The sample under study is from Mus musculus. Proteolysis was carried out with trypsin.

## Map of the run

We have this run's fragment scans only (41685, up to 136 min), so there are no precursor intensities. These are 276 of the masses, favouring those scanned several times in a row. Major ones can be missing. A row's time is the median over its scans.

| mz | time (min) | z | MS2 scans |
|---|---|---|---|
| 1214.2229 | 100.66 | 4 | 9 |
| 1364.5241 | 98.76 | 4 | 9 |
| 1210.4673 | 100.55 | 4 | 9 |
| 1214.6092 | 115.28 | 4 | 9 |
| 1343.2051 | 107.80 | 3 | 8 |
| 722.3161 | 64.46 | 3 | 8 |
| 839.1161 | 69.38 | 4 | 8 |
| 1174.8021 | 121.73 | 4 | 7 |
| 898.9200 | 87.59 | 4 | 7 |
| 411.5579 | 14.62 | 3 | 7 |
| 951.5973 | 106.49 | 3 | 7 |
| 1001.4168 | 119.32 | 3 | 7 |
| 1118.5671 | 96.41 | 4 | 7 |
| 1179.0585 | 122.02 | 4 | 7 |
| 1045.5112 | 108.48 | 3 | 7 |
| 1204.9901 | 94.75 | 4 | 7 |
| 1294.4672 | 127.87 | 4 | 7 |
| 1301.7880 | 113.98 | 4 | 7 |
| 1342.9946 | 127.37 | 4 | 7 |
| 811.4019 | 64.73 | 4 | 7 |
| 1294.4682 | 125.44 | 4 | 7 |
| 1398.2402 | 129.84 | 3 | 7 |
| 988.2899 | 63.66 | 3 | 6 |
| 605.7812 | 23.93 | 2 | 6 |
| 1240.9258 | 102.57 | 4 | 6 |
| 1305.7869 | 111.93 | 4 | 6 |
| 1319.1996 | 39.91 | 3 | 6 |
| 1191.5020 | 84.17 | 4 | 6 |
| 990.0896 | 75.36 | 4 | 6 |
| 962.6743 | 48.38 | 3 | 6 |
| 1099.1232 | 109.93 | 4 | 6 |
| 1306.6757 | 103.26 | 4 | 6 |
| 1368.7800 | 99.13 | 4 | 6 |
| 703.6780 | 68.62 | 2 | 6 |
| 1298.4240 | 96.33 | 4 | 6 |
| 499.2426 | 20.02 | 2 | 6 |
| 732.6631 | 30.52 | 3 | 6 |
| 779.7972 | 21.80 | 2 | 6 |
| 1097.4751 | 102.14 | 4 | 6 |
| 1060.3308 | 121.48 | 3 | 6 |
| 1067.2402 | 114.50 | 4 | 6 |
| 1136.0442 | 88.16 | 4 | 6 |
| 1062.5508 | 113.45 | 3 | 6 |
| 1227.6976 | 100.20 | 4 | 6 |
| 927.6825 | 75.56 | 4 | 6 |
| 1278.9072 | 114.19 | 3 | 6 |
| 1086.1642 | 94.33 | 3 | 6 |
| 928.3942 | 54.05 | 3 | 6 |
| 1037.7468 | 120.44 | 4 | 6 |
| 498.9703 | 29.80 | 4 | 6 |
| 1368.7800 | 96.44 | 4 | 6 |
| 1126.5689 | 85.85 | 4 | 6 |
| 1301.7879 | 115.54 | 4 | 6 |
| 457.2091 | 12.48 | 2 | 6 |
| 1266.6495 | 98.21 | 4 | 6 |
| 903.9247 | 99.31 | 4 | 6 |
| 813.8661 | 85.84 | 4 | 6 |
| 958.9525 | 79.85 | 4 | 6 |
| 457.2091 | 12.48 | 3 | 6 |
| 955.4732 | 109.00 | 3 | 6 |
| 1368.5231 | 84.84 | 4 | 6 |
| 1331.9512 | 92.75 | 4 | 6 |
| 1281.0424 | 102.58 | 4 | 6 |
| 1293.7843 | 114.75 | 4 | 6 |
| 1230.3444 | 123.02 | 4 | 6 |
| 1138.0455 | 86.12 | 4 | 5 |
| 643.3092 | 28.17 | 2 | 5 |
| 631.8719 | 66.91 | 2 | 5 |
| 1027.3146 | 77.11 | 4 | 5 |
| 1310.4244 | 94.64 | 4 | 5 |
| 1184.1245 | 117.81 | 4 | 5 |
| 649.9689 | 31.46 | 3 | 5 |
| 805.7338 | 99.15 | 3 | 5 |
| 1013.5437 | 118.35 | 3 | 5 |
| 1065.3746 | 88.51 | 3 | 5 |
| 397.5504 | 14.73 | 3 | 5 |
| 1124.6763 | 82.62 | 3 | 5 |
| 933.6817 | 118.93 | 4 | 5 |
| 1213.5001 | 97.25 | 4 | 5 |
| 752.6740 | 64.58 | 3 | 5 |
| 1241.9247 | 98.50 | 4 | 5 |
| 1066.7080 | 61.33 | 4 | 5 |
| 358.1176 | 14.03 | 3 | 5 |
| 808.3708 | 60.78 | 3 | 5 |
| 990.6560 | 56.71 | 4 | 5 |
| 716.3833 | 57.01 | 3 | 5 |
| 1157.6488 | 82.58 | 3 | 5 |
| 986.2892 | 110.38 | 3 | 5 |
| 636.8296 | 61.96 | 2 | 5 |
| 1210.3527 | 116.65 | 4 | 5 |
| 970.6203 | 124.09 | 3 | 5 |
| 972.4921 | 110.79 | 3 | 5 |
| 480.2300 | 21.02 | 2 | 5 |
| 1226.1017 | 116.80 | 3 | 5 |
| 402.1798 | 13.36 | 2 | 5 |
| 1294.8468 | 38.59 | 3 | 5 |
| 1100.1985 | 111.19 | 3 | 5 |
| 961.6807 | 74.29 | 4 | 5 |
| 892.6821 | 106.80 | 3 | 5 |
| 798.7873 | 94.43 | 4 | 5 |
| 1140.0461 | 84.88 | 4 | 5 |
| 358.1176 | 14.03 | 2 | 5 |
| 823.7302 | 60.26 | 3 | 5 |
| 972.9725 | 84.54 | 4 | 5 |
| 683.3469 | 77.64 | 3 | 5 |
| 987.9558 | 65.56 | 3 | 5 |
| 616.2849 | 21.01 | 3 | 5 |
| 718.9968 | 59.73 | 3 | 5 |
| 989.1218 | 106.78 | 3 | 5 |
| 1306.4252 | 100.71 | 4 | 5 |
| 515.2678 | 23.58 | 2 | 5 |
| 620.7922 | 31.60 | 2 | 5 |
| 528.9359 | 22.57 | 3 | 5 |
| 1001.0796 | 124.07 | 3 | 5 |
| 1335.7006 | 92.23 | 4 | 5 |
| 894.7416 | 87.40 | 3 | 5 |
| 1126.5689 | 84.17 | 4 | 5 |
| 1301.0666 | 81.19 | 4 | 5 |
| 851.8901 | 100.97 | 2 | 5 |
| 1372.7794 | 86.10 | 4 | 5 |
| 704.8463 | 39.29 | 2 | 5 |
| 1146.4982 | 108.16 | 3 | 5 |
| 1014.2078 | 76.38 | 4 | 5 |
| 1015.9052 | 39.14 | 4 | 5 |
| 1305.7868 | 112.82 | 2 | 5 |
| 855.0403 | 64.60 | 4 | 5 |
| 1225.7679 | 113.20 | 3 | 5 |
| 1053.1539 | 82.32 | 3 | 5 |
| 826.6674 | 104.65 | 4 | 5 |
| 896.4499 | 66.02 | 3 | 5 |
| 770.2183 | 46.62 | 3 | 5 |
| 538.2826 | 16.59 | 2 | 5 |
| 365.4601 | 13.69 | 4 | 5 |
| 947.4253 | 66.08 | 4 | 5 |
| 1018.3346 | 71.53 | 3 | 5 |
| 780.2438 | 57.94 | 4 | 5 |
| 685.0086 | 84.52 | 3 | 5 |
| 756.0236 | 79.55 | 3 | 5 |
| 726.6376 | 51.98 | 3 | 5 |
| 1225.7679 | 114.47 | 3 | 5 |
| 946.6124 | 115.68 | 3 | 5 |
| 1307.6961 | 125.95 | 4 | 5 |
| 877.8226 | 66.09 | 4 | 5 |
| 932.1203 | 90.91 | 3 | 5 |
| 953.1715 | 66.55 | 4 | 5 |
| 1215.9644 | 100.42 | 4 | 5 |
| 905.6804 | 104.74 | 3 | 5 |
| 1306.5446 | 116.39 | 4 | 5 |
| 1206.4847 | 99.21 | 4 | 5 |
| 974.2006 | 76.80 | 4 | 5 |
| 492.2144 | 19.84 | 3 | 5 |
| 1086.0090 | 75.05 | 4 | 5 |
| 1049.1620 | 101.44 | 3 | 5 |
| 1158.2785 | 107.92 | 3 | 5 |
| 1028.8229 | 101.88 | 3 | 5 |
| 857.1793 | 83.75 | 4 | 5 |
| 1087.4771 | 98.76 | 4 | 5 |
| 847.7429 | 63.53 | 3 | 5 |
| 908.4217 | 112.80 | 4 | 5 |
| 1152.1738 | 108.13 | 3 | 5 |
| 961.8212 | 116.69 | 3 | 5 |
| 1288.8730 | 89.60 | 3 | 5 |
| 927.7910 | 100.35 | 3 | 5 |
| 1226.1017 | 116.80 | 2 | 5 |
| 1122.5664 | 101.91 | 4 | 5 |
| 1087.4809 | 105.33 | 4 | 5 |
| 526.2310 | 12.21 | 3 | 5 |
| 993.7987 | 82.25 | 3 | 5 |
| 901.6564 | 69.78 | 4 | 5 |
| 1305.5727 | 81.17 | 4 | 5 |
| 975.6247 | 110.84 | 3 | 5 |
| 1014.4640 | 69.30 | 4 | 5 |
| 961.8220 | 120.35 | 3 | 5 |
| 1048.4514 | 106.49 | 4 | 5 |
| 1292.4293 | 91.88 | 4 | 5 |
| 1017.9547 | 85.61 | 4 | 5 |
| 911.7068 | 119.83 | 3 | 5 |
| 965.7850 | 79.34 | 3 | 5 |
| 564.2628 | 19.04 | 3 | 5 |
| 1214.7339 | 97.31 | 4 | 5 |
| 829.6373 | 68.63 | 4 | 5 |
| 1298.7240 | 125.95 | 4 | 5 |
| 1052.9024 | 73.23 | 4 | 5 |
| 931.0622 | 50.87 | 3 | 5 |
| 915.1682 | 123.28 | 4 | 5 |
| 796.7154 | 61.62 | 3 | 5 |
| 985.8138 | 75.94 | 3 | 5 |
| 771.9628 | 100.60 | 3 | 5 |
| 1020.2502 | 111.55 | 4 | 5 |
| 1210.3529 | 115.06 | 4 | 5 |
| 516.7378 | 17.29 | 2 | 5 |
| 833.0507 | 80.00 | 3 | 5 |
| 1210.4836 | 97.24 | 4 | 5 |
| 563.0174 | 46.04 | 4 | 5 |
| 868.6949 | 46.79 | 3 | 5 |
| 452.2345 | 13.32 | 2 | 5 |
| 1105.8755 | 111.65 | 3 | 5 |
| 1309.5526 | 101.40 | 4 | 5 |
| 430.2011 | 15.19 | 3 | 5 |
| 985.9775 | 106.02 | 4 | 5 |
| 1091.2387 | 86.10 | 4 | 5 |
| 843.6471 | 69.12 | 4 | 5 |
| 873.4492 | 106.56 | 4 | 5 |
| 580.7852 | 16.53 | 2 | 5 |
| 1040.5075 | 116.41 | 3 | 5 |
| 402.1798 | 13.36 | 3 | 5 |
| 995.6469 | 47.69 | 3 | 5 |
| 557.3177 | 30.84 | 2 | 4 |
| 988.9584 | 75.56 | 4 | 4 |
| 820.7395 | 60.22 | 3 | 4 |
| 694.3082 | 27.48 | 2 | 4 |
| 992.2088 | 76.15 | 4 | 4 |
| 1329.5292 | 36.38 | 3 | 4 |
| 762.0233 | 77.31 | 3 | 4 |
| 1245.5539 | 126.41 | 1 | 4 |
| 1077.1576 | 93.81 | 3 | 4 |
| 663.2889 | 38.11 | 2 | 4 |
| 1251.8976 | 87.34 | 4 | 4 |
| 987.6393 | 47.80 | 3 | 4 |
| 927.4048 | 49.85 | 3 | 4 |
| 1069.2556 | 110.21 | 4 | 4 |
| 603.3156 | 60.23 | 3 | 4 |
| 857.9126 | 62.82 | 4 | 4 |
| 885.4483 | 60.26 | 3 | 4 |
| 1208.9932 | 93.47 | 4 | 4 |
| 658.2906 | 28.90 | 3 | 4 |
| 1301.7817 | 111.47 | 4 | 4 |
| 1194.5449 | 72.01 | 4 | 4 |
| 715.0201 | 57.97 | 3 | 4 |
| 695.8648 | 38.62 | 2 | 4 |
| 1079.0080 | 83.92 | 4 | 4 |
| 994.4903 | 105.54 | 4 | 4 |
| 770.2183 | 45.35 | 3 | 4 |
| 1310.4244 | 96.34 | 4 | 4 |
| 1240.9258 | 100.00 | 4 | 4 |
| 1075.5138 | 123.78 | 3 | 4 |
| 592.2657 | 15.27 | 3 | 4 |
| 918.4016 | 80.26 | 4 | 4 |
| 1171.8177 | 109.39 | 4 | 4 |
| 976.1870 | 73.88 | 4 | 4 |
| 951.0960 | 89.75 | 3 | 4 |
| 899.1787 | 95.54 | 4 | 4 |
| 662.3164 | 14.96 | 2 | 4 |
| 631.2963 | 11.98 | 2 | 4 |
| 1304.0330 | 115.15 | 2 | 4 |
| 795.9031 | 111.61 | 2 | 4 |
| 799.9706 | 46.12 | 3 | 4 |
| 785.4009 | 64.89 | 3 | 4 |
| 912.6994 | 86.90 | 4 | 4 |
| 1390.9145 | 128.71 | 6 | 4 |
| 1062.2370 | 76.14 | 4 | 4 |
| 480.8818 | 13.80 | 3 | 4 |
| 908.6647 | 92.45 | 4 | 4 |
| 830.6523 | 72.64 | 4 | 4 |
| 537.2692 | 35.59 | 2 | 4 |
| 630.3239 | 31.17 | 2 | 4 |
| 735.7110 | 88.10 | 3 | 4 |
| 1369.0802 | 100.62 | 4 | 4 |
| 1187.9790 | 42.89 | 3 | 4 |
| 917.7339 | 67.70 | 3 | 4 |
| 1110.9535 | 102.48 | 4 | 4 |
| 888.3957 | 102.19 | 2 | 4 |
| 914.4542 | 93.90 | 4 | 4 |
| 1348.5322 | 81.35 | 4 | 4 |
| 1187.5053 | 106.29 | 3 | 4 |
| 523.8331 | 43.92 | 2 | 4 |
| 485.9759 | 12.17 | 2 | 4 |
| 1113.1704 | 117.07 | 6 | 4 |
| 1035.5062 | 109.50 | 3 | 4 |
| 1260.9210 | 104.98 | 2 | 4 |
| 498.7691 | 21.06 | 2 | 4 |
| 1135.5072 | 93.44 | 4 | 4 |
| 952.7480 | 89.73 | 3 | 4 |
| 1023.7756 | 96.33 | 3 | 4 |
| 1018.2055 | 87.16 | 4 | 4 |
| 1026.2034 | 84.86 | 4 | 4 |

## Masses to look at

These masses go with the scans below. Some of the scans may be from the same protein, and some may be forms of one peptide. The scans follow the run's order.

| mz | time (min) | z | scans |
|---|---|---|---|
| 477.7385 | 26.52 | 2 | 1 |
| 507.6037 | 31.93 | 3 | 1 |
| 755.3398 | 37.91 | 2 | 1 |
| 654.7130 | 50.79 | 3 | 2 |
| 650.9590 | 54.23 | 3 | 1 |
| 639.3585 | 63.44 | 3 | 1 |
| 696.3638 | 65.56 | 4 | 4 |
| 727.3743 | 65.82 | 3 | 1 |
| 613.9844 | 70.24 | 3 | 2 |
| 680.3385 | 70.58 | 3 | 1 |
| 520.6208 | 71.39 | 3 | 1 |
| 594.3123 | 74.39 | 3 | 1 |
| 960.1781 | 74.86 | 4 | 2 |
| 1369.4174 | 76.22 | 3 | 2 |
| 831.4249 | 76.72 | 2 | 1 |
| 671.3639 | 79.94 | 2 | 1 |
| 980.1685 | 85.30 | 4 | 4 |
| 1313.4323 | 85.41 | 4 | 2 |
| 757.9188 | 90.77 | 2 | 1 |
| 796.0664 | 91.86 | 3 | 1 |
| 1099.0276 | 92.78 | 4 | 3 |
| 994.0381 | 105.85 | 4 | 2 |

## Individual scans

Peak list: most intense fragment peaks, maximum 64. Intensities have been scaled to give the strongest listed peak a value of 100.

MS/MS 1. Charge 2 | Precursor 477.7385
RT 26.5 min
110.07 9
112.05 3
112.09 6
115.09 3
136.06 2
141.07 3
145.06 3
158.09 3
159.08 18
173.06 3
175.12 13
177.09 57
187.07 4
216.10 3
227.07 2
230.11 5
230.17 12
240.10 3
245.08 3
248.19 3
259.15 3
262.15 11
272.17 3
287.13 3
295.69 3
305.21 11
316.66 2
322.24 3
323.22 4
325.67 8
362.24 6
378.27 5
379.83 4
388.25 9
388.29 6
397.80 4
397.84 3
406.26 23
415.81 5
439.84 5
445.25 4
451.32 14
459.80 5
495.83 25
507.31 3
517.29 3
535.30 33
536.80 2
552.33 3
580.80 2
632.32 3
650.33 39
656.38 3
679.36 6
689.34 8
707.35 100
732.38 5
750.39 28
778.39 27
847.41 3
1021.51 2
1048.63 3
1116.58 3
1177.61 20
Hits: {"[+304.2071]-TEN[+0.9840]GASA": 0.98}
Explained peaks: int. N[+0.9840]G-CO at 145.06; y2-H2O at 159.08; int. N[+0.9840]G at 173.06; y2 at 177.09; int. GAS at 216.10; int. EN[+0.9840]-H2O at 227.07; y3-H2O at 230.11; int. EN[+0.9840] at 245.08; y4-H2O at 287.13; whole tag at 305.21; a1 at 378.27; b1 at 406.26; a2 at 507.31; b2-H2O at 517.29; b2 at 535.30; b3-H2O at 632.32; b3 at 650.33; a4 at 679.36; b4-H2O at 689.34; b4 at 707.35; a5 at 750.39; b5 at 778.39; b6-H2O at 847.41

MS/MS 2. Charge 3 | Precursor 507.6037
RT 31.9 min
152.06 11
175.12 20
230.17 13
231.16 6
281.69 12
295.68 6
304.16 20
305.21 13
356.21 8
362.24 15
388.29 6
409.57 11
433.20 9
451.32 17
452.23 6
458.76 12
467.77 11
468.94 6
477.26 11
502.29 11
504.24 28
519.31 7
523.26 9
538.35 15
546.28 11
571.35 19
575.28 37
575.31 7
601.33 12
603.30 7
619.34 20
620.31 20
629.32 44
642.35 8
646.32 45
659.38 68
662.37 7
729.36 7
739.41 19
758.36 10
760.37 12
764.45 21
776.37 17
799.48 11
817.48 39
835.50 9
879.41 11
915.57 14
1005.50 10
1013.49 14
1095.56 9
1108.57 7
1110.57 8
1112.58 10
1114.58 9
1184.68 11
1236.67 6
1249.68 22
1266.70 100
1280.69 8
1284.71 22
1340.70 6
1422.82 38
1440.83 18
Hits: {"[+304.2071]-RES[+79.9663]PESK[+304.2071]": 0.90}
Explained peaks: b1(2+) at 231.16; b2(2+) at 295.68; whole tag at 305.21; y1 at 451.32; y2 at 538.35; b3-H3PO4 at 659.38; a3 at 729.36; y4 at 764.45

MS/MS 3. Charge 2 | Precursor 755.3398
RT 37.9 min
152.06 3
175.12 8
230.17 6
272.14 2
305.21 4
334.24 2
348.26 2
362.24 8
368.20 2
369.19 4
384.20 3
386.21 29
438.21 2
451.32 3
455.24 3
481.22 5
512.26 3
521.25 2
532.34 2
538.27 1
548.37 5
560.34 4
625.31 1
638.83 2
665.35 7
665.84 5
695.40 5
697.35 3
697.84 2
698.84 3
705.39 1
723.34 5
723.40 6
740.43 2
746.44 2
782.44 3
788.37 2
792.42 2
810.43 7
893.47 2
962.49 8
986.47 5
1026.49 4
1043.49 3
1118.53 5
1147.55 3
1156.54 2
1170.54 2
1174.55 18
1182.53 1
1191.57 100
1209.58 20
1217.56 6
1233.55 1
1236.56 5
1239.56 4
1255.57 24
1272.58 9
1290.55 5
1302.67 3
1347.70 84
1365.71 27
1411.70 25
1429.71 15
Hits: {"[+304.2071]-GPTYSM[+15.9949]S[+79.9663]PNR": 0.99}
Explained peaks: y1 at 175.12; y2-NH3 at 272.14; whole tag at 305.21; a1 at 334.24; b1 at 362.24; y3-H2O at 368.20; y3-NH3 at 369.19; y3 at 386.21; y4-H3PO4 at 455.24; a3 at 532.34; b3 at 560.34; a4 at 695.40; b4-H2O at 705.39; precursor-CH4SO(2+) at 723.34; b4 at 723.40; a5 at 782.44; b5-H2O at 792.42; b5 at 810.43; b6-CH4SO at 893.47; b7-H3PO4 at 1026.49

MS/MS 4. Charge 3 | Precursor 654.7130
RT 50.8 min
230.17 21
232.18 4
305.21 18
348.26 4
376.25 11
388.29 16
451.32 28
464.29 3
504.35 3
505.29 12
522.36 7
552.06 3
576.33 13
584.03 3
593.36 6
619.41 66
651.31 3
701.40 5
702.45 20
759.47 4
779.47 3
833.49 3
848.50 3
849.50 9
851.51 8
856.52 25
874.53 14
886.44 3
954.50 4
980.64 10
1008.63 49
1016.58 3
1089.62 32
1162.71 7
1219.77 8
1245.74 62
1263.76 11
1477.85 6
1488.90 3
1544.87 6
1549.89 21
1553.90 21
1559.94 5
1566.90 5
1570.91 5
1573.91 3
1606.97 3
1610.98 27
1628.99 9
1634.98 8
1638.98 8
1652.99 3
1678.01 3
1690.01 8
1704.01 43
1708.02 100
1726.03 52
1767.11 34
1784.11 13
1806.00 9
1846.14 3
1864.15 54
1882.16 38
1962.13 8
Hits: {"[+304.2071]-AEAK[+304.2071]PGT[+79.9663]PAK[+304.2071]": 0.99}
Explained peaks: whole tag at 305.21; a1 at 348.26; b1 at 376.25; y1 at 451.32; y2-H2O at 504.35; b2 at 505.29; y2 at 522.36; b3 at 576.33; y3 at 619.41; y4-H3PO4 at 702.45; y5-H3PO4 at 759.47; y6-H3PO4 at 856.52; y6 at 954.50; a4 at 980.64; b4 at 1008.63; b6 at 1162.71; b7-H3PO4 at 1245.74; y9-H3PO4 at 1488.90; precursor at 1962.13

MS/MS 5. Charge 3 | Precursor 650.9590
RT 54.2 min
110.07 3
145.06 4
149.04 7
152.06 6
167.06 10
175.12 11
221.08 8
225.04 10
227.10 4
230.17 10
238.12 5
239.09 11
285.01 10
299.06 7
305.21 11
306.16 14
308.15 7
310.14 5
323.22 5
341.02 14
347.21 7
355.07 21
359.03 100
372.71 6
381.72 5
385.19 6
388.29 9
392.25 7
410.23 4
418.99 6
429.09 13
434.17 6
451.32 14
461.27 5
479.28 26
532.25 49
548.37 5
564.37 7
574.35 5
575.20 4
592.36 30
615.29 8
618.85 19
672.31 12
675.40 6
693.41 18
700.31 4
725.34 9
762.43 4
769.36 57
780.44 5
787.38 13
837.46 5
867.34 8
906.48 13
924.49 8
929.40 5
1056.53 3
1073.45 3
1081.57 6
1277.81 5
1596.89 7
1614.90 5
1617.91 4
Hits: {"[+304.2071]-SSITSGSC[+57.0215]PGT[+79.9663]PEMR": 0.99}
Explained peaks: int. SG at 145.06; y1 at 175.12; int. PE at 227.10; whole tag at 305.21; y2 at 306.16; y5-H3PO4(2+) at 308.15; y7-H3PO4(2+) at 385.19; b1 at 392.25; y7(2+) at 434.17; b2-H2O at 461.27; b2 at 479.28; y4 at 532.25; a3 at 564.37; b3-H2O at 574.35; b3 at 592.36; y5-H3PO4 at 615.29; y6-H3PO4 at 672.31; b4-H2O at 675.40; b4 at 693.41; b5-H2O at 762.43; y7-H3PO4 at 769.36; b5 at 780.44; b6 at 837.46; y7 at 867.34; b7-H2O at 906.48; b7 at 924.49; y8-H3PO4 at 929.40; y10-H3PO4 at 1073.45

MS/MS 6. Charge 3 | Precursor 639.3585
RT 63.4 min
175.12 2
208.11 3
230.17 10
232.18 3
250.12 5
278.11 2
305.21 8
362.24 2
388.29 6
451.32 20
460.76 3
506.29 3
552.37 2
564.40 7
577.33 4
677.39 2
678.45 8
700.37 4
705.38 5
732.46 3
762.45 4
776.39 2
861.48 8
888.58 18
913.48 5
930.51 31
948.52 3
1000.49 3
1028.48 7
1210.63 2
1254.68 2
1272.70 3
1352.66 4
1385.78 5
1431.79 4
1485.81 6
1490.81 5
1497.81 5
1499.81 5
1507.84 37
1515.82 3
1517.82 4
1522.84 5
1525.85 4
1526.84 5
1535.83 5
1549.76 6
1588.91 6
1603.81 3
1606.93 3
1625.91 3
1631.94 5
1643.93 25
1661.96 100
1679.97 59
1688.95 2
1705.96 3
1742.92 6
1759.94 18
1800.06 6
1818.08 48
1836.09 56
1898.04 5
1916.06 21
Hits: {"[+304.2071]-GSGAQRS[+79.9663]PLNLK[+304.2071]": 0.99}
Explained peaks: whole tag at 305.21; b1 at 362.24; y1 at 451.32; b3 at 506.29; y2 at 564.40; b4 at 577.33; a5 at 677.39; y3 at 678.45; b5 at 705.38; b6 at 861.48; y5 at 888.58; b7-H3PO4 at 930.51; a7 at 1000.49; b7 at 1028.48; b10-H3PO4 at 1254.68; b10 at 1352.66; precursor at 1916.06

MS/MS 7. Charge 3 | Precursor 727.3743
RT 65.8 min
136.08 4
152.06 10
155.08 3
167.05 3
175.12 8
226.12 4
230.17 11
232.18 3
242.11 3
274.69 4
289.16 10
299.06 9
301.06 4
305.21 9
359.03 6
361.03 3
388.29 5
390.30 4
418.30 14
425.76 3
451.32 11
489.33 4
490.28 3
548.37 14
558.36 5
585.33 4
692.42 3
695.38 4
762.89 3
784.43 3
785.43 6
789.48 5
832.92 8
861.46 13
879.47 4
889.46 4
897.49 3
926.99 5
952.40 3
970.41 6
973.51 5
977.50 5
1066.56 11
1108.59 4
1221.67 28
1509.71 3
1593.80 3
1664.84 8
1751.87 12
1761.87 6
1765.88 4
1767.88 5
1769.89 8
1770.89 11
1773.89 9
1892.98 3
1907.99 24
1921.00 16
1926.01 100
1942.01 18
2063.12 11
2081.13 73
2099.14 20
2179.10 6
Hits: {"[+304.2071]-LAS[+79.9663]TSDIEEK[+304.2071]ENR": 0.95}
Explained peaks: y1 at 175.12; y2 at 289.16; whole tag at 305.21; a1 at 390.30; b1 at 418.30; y4(2+) at 425.76; b2 at 489.33; y5(2+) at 490.28; b3-H3PO4 at 558.36; y10(2+) at 762.89; y12-H3PO4(2+) at 832.92; b6-H3PO4 at 861.46; b11-H3PO4(2+) at 897.49; y6 at 1108.59; y7 at 1221.67; y11-H3PO4 at 1593.80; y12-H3PO4 at 1664.84

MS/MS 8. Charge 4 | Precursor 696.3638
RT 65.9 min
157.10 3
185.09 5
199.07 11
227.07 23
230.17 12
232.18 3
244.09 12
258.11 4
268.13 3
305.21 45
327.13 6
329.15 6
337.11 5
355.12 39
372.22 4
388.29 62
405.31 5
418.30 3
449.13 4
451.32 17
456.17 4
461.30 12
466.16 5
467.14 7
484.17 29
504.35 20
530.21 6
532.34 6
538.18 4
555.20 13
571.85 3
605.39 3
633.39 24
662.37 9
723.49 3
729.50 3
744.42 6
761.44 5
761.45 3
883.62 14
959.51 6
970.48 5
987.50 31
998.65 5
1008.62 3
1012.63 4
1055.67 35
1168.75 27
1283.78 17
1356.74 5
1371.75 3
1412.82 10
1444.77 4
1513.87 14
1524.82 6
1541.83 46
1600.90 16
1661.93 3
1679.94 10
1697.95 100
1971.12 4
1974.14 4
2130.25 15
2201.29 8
Hits: {"[+42.0106]-S[+79.9663]DQEAK[+304.2071]PSTEDLGDK[+304.2071]K[+304.2071]": 0.99}
Explained peaks: int. PS-CO at 157.10; int. PS at 185.09; b2-H3PO4 at 227.07; int. DQ at 244.09; int. QE at 258.11; whole tag at 305.21; int. QEA at 329.15; b3-H3PO4 at 355.12; y1 at 451.32; b4-H3PO4 at 484.17; int. AK[+304.2071] at 504.35; int. PSTED at 530.21; b5-H3PO4 at 555.20; y6-H2O(2+) at 633.39; int. QEAK[+304.2071] at 761.45; y2 at 883.62; b6-H3PO4 at 987.50; y3 at 998.65; y4 at 1055.67; y5 at 1168.75; y6 at 1283.78; y7 at 1412.82; y8 at 1513.87; y9 at 1600.90; y10-H2O at 1679.94; y10 at 1697.95; y11 at 2130.25; y12 at 2201.29

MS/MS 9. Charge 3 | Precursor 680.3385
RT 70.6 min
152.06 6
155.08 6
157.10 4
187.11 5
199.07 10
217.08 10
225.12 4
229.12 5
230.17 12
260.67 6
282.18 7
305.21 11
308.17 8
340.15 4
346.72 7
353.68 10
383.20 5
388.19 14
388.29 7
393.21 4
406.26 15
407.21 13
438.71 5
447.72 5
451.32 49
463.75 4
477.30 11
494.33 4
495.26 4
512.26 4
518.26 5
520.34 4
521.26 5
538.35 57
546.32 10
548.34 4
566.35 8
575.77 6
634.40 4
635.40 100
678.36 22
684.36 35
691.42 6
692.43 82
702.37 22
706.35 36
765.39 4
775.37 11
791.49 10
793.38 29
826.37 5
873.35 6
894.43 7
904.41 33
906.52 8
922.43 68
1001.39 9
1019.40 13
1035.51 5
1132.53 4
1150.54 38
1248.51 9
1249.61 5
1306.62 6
Hits: {"[+304.2071]-TAS[+79.9663]C[+57.0215]SELDVGPSK[+304.2071]": 0.98}
Explained peaks: int. GP at 155.08; int. VG at 157.10; int. SE-H2O at 199.07; int. SE at 217.08; int. LD at 229.12; y2-H2O(2+) at 260.67; whole tag at 305.21; y4(2+) at 346.72; b1 at 406.26; y1 at 451.32; b2 at 477.30; y2-H2O at 520.34; y2 at 538.35; b3-H3PO4 at 546.32; y3 at 635.40; y4 at 692.43; b4-H3PO4 at 706.35; y5 at 791.49; b5-H3PO4 at 793.38; b5-H2O at 873.35; y6 at 906.52; b6-H3PO4 at 922.43; b7-H3PO4 at 1035.51; b8-H3PO4 at 1150.54; b8 at 1248.51; b9-H3PO4 at 1249.61; b10-H3PO4 at 1306.62

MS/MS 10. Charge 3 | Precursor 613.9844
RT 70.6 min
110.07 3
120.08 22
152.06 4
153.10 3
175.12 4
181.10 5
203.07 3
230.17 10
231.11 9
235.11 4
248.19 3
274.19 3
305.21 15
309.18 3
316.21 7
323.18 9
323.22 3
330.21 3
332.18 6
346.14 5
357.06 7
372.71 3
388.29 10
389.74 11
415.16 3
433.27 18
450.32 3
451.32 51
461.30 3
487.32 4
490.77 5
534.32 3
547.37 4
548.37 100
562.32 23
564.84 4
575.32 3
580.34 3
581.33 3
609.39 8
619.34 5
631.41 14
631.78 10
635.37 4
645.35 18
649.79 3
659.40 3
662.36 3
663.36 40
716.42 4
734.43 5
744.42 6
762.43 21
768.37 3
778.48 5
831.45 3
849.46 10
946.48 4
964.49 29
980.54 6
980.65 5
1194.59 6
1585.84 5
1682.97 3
Hits: {"[+304.2071]-QETVSDFT[+79.9663]PK[+304.2071]": 0.99}
Explained peaks: imm(F) at 120.08; int. SD at 203.07; whole tag at 305.21; y3-H3PO4(2+) at 316.21; y4-H3PO4(2+) at 389.74; b1 at 433.27; y1 at 451.32; y6-H3PO4(2+) at 490.77; a2 at 534.32; y2 at 548.37; b2 at 562.32; precursor-H3PO4(3+) at 581.33; y3-H3PO4 at 631.41; a3 at 635.37; b3-H2O at 645.35; b3 at 663.36; a4 at 734.43; b4-H2O at 744.42; b4 at 762.43; y4-H3PO4 at 778.48; b5-H2O at 831.45; b5 at 849.46; b6-H2O at 946.48; b6 at 964.49; y6-H3PO4 at 980.54; b8-H3PO4 at 1194.59

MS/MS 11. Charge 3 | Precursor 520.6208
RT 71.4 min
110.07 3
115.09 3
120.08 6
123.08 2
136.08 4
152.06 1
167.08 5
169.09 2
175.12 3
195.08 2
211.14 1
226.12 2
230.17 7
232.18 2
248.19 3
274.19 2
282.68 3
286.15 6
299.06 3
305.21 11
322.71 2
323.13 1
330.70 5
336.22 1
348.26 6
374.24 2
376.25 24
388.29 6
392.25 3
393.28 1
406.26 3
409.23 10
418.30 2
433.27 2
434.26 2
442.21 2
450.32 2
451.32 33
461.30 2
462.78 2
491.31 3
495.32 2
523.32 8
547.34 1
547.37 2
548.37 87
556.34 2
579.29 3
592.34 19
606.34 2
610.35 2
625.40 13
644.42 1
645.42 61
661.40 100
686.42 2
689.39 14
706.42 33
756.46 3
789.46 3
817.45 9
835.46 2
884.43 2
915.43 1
Hits: {"[+304.2071]-AFS[+79.9663]PQPPK[+304.2071]": 0.99}
Explained peaks: imm(F) at 120.08; int. PQ at 226.12; whole tag at 305.21; a1 at 348.26; b1 at 376.25; y1 at 451.32; a2 at 495.32; b2 at 523.32; y2 at 548.37; b3-H3PO4 at 592.34; y3 at 645.42; b4-H3PO4 at 689.39; y4-NH3 at 756.46; b5-H3PO4 at 817.45; b5 at 915.43

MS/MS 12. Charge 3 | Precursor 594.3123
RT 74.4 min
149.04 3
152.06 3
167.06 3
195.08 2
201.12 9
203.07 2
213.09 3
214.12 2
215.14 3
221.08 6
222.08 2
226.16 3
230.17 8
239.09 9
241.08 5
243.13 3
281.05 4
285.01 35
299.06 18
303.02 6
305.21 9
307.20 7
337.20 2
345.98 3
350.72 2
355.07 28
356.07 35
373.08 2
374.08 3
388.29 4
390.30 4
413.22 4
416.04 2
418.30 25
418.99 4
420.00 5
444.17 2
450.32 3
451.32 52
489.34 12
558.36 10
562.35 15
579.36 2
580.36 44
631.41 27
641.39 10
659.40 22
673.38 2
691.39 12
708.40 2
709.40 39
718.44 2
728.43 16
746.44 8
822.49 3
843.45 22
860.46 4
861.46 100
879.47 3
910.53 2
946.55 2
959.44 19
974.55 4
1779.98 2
Relative to scan 7, this peptide measures about 399.19 Da lighter. Recurring here: scan 7's b1 and b2. Shifted by that mass, divided by the ion's charge: scan 7's y4(2+) to 226.16 (y1(2+) here), y6 to 709.40 (y3 here), y7 to 822.49 (y4 here).
Hits: {"[+304.2071]-LAS[+79.9663]TSDIEEK[+304.2071]": 0.80, "[+304.2071]-LASTS[+79.9663]DIEEK[+304.2071]": 0.10, "[+304.2071]-LAST[+79.9663]SDIEEK[+304.2071]": 0.10}
The doubt is over which residue is modified.
Explained peaks (best match): int. SD at 203.07; int. IE-CO at 215.14; y1(2+) at 226.16; int. IE at 243.13; whole tag at 305.21; a1 at 390.30; b1 at 418.30; y1 at 451.32; b2 at 489.34; b3-H3PO4 at 558.36; y2-H2O at 562.35; y2 at 580.36; b4-H3PO4 at 659.40; y3-H2O at 691.39; y3 at 709.40; b5-H3PO4 at 746.44; y4 at 822.49; b6-H3PO4 at 861.46; b6 at 959.44; b7-H3PO4 at 974.55

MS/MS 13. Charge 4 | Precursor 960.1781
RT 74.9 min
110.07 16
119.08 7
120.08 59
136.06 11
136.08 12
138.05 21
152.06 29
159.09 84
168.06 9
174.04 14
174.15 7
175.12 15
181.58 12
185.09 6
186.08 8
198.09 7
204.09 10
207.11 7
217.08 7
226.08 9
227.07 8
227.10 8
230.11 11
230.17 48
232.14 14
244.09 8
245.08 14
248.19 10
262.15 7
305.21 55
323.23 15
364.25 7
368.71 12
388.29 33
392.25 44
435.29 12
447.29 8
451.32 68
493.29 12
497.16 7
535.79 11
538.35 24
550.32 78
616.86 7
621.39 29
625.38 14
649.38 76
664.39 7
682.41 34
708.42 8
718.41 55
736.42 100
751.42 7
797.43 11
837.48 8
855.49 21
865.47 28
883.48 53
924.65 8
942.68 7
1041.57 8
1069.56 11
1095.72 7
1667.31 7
Hits: {"[+304.2071]-STGVSFWTQDS[+79.9663]DENEQERQSDTEDGSSK[+304.2071]": 0.30, "[+304.2071]-STGVSFWTQDSDENEQERQS[+79.9663]DTEDGSSK[+304.2071]": 0.25, "[+304.2071]-STGVSFWT[+79.9663]QDSDENEQERQSDTEDGSSK[+304.2071]": 0.20, "[+304.2071]-STGVSFWTQDSDENEQERQSDT[+79.9663]EDGSSK[+304.2071]": 0.15}
The doubt is over which residue is modified.
Explained peaks (best match): imm(F) at 120.08; imm(W) at 159.09; int. DT at 217.08; int. DE-H2O at 227.07; int. TQ at 230.11; int. QD at 244.09; int. DE at 245.08; whole tag at 305.21; a1 at 364.25; b1 at 392.25; y1 at 451.32; b2 at 493.29; y2 at 538.35; b3 at 550.32; a4 at 621.39; y3 at 625.38; b4 at 649.38; y4-H2O at 664.39; y4 at 682.41; a5 at 708.42; b5-H2O at 718.41; b5 at 736.42; y5 at 797.43; a6 at 855.49; b6-H2O at 865.47; b6 at 883.48; a7 at 1041.57; b7 at 1069.56

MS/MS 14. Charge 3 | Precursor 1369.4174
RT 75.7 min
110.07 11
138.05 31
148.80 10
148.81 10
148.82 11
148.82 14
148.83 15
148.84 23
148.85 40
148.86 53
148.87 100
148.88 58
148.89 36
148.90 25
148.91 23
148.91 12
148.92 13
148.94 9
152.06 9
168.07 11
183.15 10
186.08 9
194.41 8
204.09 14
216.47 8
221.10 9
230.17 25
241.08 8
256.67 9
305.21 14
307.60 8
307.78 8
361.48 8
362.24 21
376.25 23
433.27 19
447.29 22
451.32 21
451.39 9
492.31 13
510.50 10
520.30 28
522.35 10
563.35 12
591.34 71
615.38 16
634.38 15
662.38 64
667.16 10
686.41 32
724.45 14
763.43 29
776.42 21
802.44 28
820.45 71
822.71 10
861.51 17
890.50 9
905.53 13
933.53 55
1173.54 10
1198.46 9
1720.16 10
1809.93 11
Hits: not identified

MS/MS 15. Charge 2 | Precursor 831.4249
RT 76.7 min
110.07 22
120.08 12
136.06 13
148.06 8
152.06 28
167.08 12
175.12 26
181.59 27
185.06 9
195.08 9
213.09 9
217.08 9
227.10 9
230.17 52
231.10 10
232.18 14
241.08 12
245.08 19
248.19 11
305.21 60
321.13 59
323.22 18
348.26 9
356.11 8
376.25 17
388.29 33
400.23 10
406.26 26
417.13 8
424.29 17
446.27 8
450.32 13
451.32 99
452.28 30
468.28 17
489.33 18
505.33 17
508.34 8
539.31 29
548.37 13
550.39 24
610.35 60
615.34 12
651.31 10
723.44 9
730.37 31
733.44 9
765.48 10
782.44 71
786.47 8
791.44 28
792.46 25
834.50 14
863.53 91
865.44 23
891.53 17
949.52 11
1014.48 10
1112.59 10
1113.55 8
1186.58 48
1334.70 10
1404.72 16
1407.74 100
Hits: {"[+304.2071]-FYDS[+79.9663]NTVK[+304.2071]": 0.95}
Explained peaks: imm(F) at 120.08; whole tag at 305.21; a1 at 424.29; y1 at 451.32; b1 at 452.28; y2 at 550.39; b2 at 615.34; b3 at 730.37; y4 at 765.48; precursor-H3PO4(2+) at 782.44; y5-H3PO4 at 834.50; y6-H3PO4 at 949.52; b6-H3PO4 at 1014.48; y7-H3PO4 at 1112.59; b7-H3PO4 at 1113.55

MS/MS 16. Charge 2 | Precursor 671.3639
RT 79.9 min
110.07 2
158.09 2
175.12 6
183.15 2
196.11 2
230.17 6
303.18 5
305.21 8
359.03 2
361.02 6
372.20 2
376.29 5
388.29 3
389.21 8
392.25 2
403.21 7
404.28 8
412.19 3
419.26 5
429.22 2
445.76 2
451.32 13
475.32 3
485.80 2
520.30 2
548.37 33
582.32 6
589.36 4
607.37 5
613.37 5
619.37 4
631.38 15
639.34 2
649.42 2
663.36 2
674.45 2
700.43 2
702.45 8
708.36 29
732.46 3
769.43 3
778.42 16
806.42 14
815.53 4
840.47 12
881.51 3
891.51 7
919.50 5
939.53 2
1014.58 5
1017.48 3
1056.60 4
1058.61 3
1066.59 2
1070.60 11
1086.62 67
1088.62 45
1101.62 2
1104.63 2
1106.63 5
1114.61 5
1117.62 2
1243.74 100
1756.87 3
Hits: {"[+304.2071]-VAGGLLGS[+79.9663]GAR": 0.90}
Explained peaks: y1-NH3 at 158.09; y1 at 175.12; y3 at 303.18; whole tag at 305.21; y4-H3PO4 at 372.20; a1 at 376.29; b1 at 404.28; y5-H3PO4 at 429.22; b2 at 475.32; b4 at 589.36; a5 at 674.45; b5 at 702.45; y9-H3PO4 at 769.43; b6 at 815.53; y10-H3PO4 at 840.47

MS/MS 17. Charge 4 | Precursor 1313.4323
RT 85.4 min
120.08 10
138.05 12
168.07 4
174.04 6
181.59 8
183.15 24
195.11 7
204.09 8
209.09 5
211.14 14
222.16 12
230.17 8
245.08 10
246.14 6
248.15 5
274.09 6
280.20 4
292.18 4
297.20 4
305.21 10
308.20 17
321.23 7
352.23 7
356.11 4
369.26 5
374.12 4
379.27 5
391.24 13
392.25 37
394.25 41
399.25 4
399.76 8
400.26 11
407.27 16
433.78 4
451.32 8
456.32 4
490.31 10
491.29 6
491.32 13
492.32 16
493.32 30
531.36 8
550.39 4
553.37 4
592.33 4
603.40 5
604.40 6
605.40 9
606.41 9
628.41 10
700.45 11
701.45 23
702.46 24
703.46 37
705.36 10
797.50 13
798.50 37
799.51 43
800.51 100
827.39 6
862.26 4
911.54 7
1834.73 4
Hits: unassigned

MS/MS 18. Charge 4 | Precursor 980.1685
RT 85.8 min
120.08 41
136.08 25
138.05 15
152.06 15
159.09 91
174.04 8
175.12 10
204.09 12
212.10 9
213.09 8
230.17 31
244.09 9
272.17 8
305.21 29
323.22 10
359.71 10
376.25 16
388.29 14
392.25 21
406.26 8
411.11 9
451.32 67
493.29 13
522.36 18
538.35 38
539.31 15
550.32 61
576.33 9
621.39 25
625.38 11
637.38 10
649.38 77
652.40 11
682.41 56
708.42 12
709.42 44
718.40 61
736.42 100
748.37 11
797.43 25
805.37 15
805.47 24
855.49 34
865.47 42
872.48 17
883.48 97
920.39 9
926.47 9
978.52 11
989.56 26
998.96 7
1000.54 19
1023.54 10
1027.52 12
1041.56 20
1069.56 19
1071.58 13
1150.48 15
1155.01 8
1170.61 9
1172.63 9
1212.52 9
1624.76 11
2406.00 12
Hits: {"[+304.2071]-STGVSFWTQDS[+79.9663]DENEQERQS[+79.9663]DTEDGSSK[+304.2071]": 0.90}
Explained peaks: imm(F) at 120.08; imm(W) at 159.09; int. QD at 244.09; whole tag at 305.21; b1 at 392.25; y1 at 451.32; b2 at 493.29; y2 at 538.35; b3 at 550.32; a4 at 621.39; y3 at 625.38; b4 at 649.38; y4 at 682.41; a5 at 708.42; b5-H2O at 718.40; b5 at 736.42; y11-H3PO4(2+) at 748.37; y5 at 797.43; a6 at 855.49; b6-H2O at 865.47; b6 at 883.48; y6 at 926.47; y7 at 1027.52; a7 at 1041.56; b7 at 1069.56; b8 at 1170.61; y12-H3PO4 at 1624.76

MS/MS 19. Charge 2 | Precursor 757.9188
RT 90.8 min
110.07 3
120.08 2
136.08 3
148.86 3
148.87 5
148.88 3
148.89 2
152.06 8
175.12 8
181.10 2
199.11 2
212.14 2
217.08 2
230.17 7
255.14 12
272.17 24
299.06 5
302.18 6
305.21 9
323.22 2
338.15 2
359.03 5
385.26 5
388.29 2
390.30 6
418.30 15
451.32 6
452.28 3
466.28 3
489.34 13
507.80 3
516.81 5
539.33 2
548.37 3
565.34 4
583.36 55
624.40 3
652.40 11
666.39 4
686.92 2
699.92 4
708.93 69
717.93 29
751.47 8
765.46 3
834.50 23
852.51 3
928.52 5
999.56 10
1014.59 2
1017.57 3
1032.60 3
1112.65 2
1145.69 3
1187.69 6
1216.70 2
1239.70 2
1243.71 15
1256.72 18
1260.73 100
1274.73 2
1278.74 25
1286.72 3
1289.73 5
Hits: {"[+304.2071]-LAYVT[+79.9663]PTIPR": 0.98}
Explained peaks: imm(Y) at 136.08; y1 at 175.12; int. PT-H2O at 181.10; int. PT at 199.11; y2-NH3 at 255.14; y2 at 272.17; whole tag at 305.21; y3 at 385.26; a1 at 390.30; b1 at 418.30; b2 at 489.34; y5-H2O at 565.34; y5 at 583.36; a3 at 624.40; b3 at 652.40; y6-H3PO4 at 666.39; precursor-H3PO4(2+) at 708.93; b4 at 751.47; y7-H3PO4 at 765.46; b5-H3PO4 at 834.50; y8-H3PO4 at 928.52; y9-H3PO4 at 999.56; b7-H3PO4 at 1032.60; b8-H3PO4 at 1145.69

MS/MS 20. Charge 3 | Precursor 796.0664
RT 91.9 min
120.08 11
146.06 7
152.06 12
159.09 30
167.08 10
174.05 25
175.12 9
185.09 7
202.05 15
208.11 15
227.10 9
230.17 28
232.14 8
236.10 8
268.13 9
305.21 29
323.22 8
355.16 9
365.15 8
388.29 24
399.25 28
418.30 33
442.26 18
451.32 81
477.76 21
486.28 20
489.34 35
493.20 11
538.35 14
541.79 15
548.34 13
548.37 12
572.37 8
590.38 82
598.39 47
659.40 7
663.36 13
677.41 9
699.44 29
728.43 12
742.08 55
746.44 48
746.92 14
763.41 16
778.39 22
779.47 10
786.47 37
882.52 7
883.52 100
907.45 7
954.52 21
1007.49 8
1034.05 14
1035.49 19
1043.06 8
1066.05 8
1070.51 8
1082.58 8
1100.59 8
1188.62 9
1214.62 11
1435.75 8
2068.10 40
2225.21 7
Hits: {"[+304.2071]-IAMGMRTAS[+79.9663]QFTRDFIR selected as M+1": 0.20, "[+304.2071]-IAMGMRT[+79.9663]ASQFTRDFIR selected as M+1": 0.05, "other": 0.75}
The doubt is over which residue is modified.
Explained peaks (best match): imm(F) at 120.08; y1 at 175.12; whole tag at 305.21; b1 at 418.30; y7(2+) at 477.76; b2 at 489.34; y8(2+) at 541.79; y7 at 954.52; y8 at 1082.58

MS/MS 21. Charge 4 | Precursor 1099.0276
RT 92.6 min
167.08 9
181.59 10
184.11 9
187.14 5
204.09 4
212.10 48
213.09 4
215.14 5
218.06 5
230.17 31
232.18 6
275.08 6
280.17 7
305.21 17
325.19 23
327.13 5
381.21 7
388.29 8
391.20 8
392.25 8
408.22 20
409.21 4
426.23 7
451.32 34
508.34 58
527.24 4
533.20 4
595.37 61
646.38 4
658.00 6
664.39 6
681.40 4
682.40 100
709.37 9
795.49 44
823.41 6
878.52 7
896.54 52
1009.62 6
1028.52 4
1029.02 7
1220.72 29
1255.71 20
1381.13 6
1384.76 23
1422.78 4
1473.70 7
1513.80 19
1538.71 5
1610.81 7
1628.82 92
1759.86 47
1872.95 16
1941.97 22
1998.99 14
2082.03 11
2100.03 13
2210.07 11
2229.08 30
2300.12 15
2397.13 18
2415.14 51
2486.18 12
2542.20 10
Hits: {"[+304.2071]-STSENK[+304.2071]EEDMLS[+79.9663]GTEADAGC[+57.0215]GLSDPNLTLSSGK[+304.2071]": 0.65, "[+304.2071]-STSENK[+304.2071]EEDMLSGT[+79.9663]EADAGC[+57.0215]GLSDPNLTLSSGK[+304.2071]": 0.30}
The doubt is over which residue is modified.
Explained peaks (best match): int. PN-CO at 184.11; int. LT-CO at 187.14; int. PN at 212.10; int. DP at 213.09; int. LT at 215.14; int. GC[+57.0215] at 218.06; int. GC[+57.0215]G at 275.08; whole tag at 305.21; int. PNL at 325.19; int. DPN at 327.13; b1 at 392.25; int. PNLT at 426.23; y1 at 451.32; y2 at 508.34; y3 at 595.37; y4-H2O at 664.39; y4 at 682.40; b4 at 709.37; y5 at 795.49; b5 at 823.41; y6-H2O at 878.52; y6 at 896.54; y7 at 1009.62; y9 at 1220.72; b6 at 1255.71; b7 at 1384.76; y11 at 1422.78; b8 at 1513.80; b9-H2O at 1610.81; b9 at 1628.82; b10 at 1759.86; b11 at 1872.95; b12-H3PO4 at 1941.97; b13-H3PO4 at 1998.99; b14-H3PO4 at 2100.03; b15-H3PO4 at 2229.08; b16-H3PO4 at 2300.12; b17-H3PO4 at 2415.14; b18-H3PO4 at 2486.18

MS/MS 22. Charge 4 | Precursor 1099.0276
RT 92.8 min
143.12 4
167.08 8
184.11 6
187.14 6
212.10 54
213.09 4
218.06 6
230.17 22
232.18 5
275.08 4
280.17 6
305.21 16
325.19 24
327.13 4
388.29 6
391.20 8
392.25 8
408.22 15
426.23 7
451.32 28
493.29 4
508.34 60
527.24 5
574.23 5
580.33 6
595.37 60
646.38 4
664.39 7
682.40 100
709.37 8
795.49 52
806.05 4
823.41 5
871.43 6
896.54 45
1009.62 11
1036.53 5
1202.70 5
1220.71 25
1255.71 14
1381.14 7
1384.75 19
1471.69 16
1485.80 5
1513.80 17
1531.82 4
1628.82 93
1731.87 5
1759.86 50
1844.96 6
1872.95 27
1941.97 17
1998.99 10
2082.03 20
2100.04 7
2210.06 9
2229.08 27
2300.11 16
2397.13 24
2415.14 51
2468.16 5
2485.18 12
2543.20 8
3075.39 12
Hits: {"[+304.2071]-STSENK[+304.2071]EEDMLS[+79.9663]GTEADAGC[+57.0215]GLSDPNLTLSSGK[+304.2071]": 0.75, "[+304.2071]-STSENK[+304.2071]EEDMLSGT[+79.9663]EADAGC[+57.0215]GLSDPNLTLSSGK[+304.2071]": 0.20}
The doubt is over which residue is modified.
Explained peaks (best match): int. PN-CO at 184.11; int. PN at 212.10; int. DP at 213.09; int. GC[+57.0215] at 218.06; int. GC[+57.0215]G at 275.08; whole tag at 305.21; int. PNL at 325.19; int. DPN at 327.13; b1 at 392.25; int. PNLT at 426.23; y1 at 451.32; b2 at 493.29; y2 at 508.34; b3 at 580.33; y3 at 595.37; y4-H2O at 664.39; y4 at 682.40; b4 at 709.37; y5 at 795.49; b5 at 823.41; b10-H2O(2+) at 871.43; y6 at 896.54; y7 at 1009.62; y9-H2O at 1202.70; y9 at 1220.71; b6 at 1255.71; b7 at 1384.75; a8 at 1485.80; b8 at 1513.80; b9 at 1628.82; a10 at 1731.87; b10 at 1759.86; a11 at 1844.96; b11 at 1872.95; b12-H3PO4 at 1941.97; b13-H3PO4 at 1998.99; b14-H3PO4 at 2100.04; b15-H3PO4 at 2229.08; b16-H3PO4 at 2300.11; b17-H3PO4 at 2415.14; b19-H3PO4 at 2543.20; b24-H3PO4 at 3075.39

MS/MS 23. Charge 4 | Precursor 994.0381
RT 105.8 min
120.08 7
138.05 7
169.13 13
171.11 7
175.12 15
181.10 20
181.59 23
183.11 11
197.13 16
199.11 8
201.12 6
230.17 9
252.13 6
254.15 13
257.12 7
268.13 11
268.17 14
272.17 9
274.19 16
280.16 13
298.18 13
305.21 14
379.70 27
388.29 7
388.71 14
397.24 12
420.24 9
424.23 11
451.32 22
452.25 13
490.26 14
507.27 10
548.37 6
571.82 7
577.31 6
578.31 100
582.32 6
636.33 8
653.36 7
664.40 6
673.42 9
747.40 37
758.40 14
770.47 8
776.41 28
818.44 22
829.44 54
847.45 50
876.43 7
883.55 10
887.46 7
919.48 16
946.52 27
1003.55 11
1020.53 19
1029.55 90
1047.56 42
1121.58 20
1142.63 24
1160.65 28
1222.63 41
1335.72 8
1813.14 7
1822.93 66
Hits: {"[+304.2071]-DSAPTAVTIPVAPTVVNAAAPSTTTLTTTTAGTVSEVR": 0.99}
Explained peaks: int. PV-CO at 169.13; int. AV at 171.11; y1 at 175.12; int. PT-H2O at 181.10; int. VT-H2O at 183.11; int. PV at 197.13; int. PT at 199.11; int. VT at 201.12; int. NAA at 257.12; int. PVA at 268.17; y2 at 274.19; int. PTV-H2O at 280.16; int. PTV at 298.18; whole tag at 305.21; int. PTVV at 397.24; b1 at 420.24; y4 at 490.26; b2 at 507.27; b3 at 578.31; int. PTVVNA at 582.32; y7 at 747.40; b5-H2O at 758.40; b5 at 776.41; y8 at 818.44; b6-H2O at 829.44; b6 at 847.45; y9 at 919.48; b7 at 946.52; y10 at 1020.53; b8-H2O at 1029.55; b8 at 1047.56; y11 at 1121.58; b9-H2O at 1142.63; b9 at 1160.65; y12 at 1222.63; y13 at 1335.72; y18 at 1822.93

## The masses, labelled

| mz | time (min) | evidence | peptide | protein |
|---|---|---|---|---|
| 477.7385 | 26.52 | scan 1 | [+304.2071]-TEN[+0.9840]GASA | Ptms |
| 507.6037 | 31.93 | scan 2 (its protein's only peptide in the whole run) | [+304.2071]-RES[+79.9663]PESK[+304.2071] | Wdr76 (rests on one peptide) |
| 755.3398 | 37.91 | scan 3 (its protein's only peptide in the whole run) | [+304.2071]-GPTYSM[+15.9949]S[+79.9663]PNR | Trafd1 (rests on one peptide) |
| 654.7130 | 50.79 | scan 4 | [+304.2071]-AEAK[+304.2071]PGT[+79.9663]PAK[+304.2071] | Nolc1 |
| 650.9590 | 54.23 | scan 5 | [+304.2071]-SSITSGSC[+57.0215]PGT[+79.9663]PEMR | Tanc2 |
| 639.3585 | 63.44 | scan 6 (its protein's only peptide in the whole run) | [+304.2071]-GSGAQRS[+79.9663]PLNLK[+304.2071] | Tacc1 (rests on one peptide) |
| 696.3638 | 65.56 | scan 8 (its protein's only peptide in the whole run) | [+42.0106]-S[+79.9663]DQEAK[+304.2071]PSTEDLGDK[+304.2071]K[+304.2071] | Sumo1 (rests on one peptide) |
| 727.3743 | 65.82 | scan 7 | [+304.2071]-LAS[+79.9663]TSDIEEK[+304.2071]ENR | Ppp1r12a |
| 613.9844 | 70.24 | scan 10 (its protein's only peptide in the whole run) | [+304.2071]-QETVSDFT[+79.9663]PK[+304.2071] | Prpf40a (rests on one peptide) |
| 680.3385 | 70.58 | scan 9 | [+304.2071]-TAS[+79.9663]C[+57.0215]SELDVGPSK[+304.2071] | Kif13a |
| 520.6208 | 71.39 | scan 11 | [+304.2071]-AFS[+79.9663]PQPPK[+304.2071] | Kif13a |
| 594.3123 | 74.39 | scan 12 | [+304.2071]-LAS[+79.9663]TSDIEEK[+304.2071] (site uncertain) | Ppp1r12a |
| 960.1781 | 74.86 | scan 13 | [+304.2071]-STGVSFWTQDS[+79.9663]DENEQERQSDTEDGSSK[+304.2071] (site uncertain) | Ppp1r12a |
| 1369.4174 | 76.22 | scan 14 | no label | - |
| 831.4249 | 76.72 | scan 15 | [+304.2071]-FYDS[+79.9663]NTVK[+304.2071] | Pak2 |
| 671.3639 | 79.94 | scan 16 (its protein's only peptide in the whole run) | [+304.2071]-VAGGLLGS[+79.9663]GAR | Lzts2 (rests on one peptide) |
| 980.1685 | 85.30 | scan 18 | [+304.2071]-STGVSFWTQDS[+79.9663]DENEQERQS[+79.9663]DTEDGSSK[+304.2071] | Ppp1r12a |
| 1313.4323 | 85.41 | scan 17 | no label | - |
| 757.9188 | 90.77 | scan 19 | [+304.2071]-LAYVT[+79.9663]PTIPR | Ppp1r12a |
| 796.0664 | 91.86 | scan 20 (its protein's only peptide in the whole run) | [+304.2071]-IAMGMRTAS[+79.9663]QFTRDFIR selected as M+1 (only a guess) | Gprasp2, if the peptide is right (rests on one peptide) |
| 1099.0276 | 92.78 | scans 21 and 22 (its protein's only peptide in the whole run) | [+304.2071]-STSENK[+304.2071]EEDMLS[+79.9663]GTEADAGC[+57.0215]GLSDPNLTLSSGK[+304.2071] (site uncertain) | Lrrc47 (rests on one peptide) |
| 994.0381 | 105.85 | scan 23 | [+304.2071]-DSAPTAVTIPVAPTVVNAAAPSTTTLTTTTAGTVSEVR | Ppp1r12a |

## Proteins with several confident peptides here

- Scans 7, 12, 13, 18, 19 and 23: 5 peptides of Protein phosphatase 1 regulatory subunit 12A (Ppp1r12a, Q9DBR7). These scans cover residues 494-503, 505-517, 624-661 and 851-878 of its 1029 residues.
- Scans 9 and 11: 2 peptides of Kinesin-like protein KIF13A (Kif13a, Q9EQW7). These scans cover residues 1445-1452 and 1648-1660 of its 1749 residues.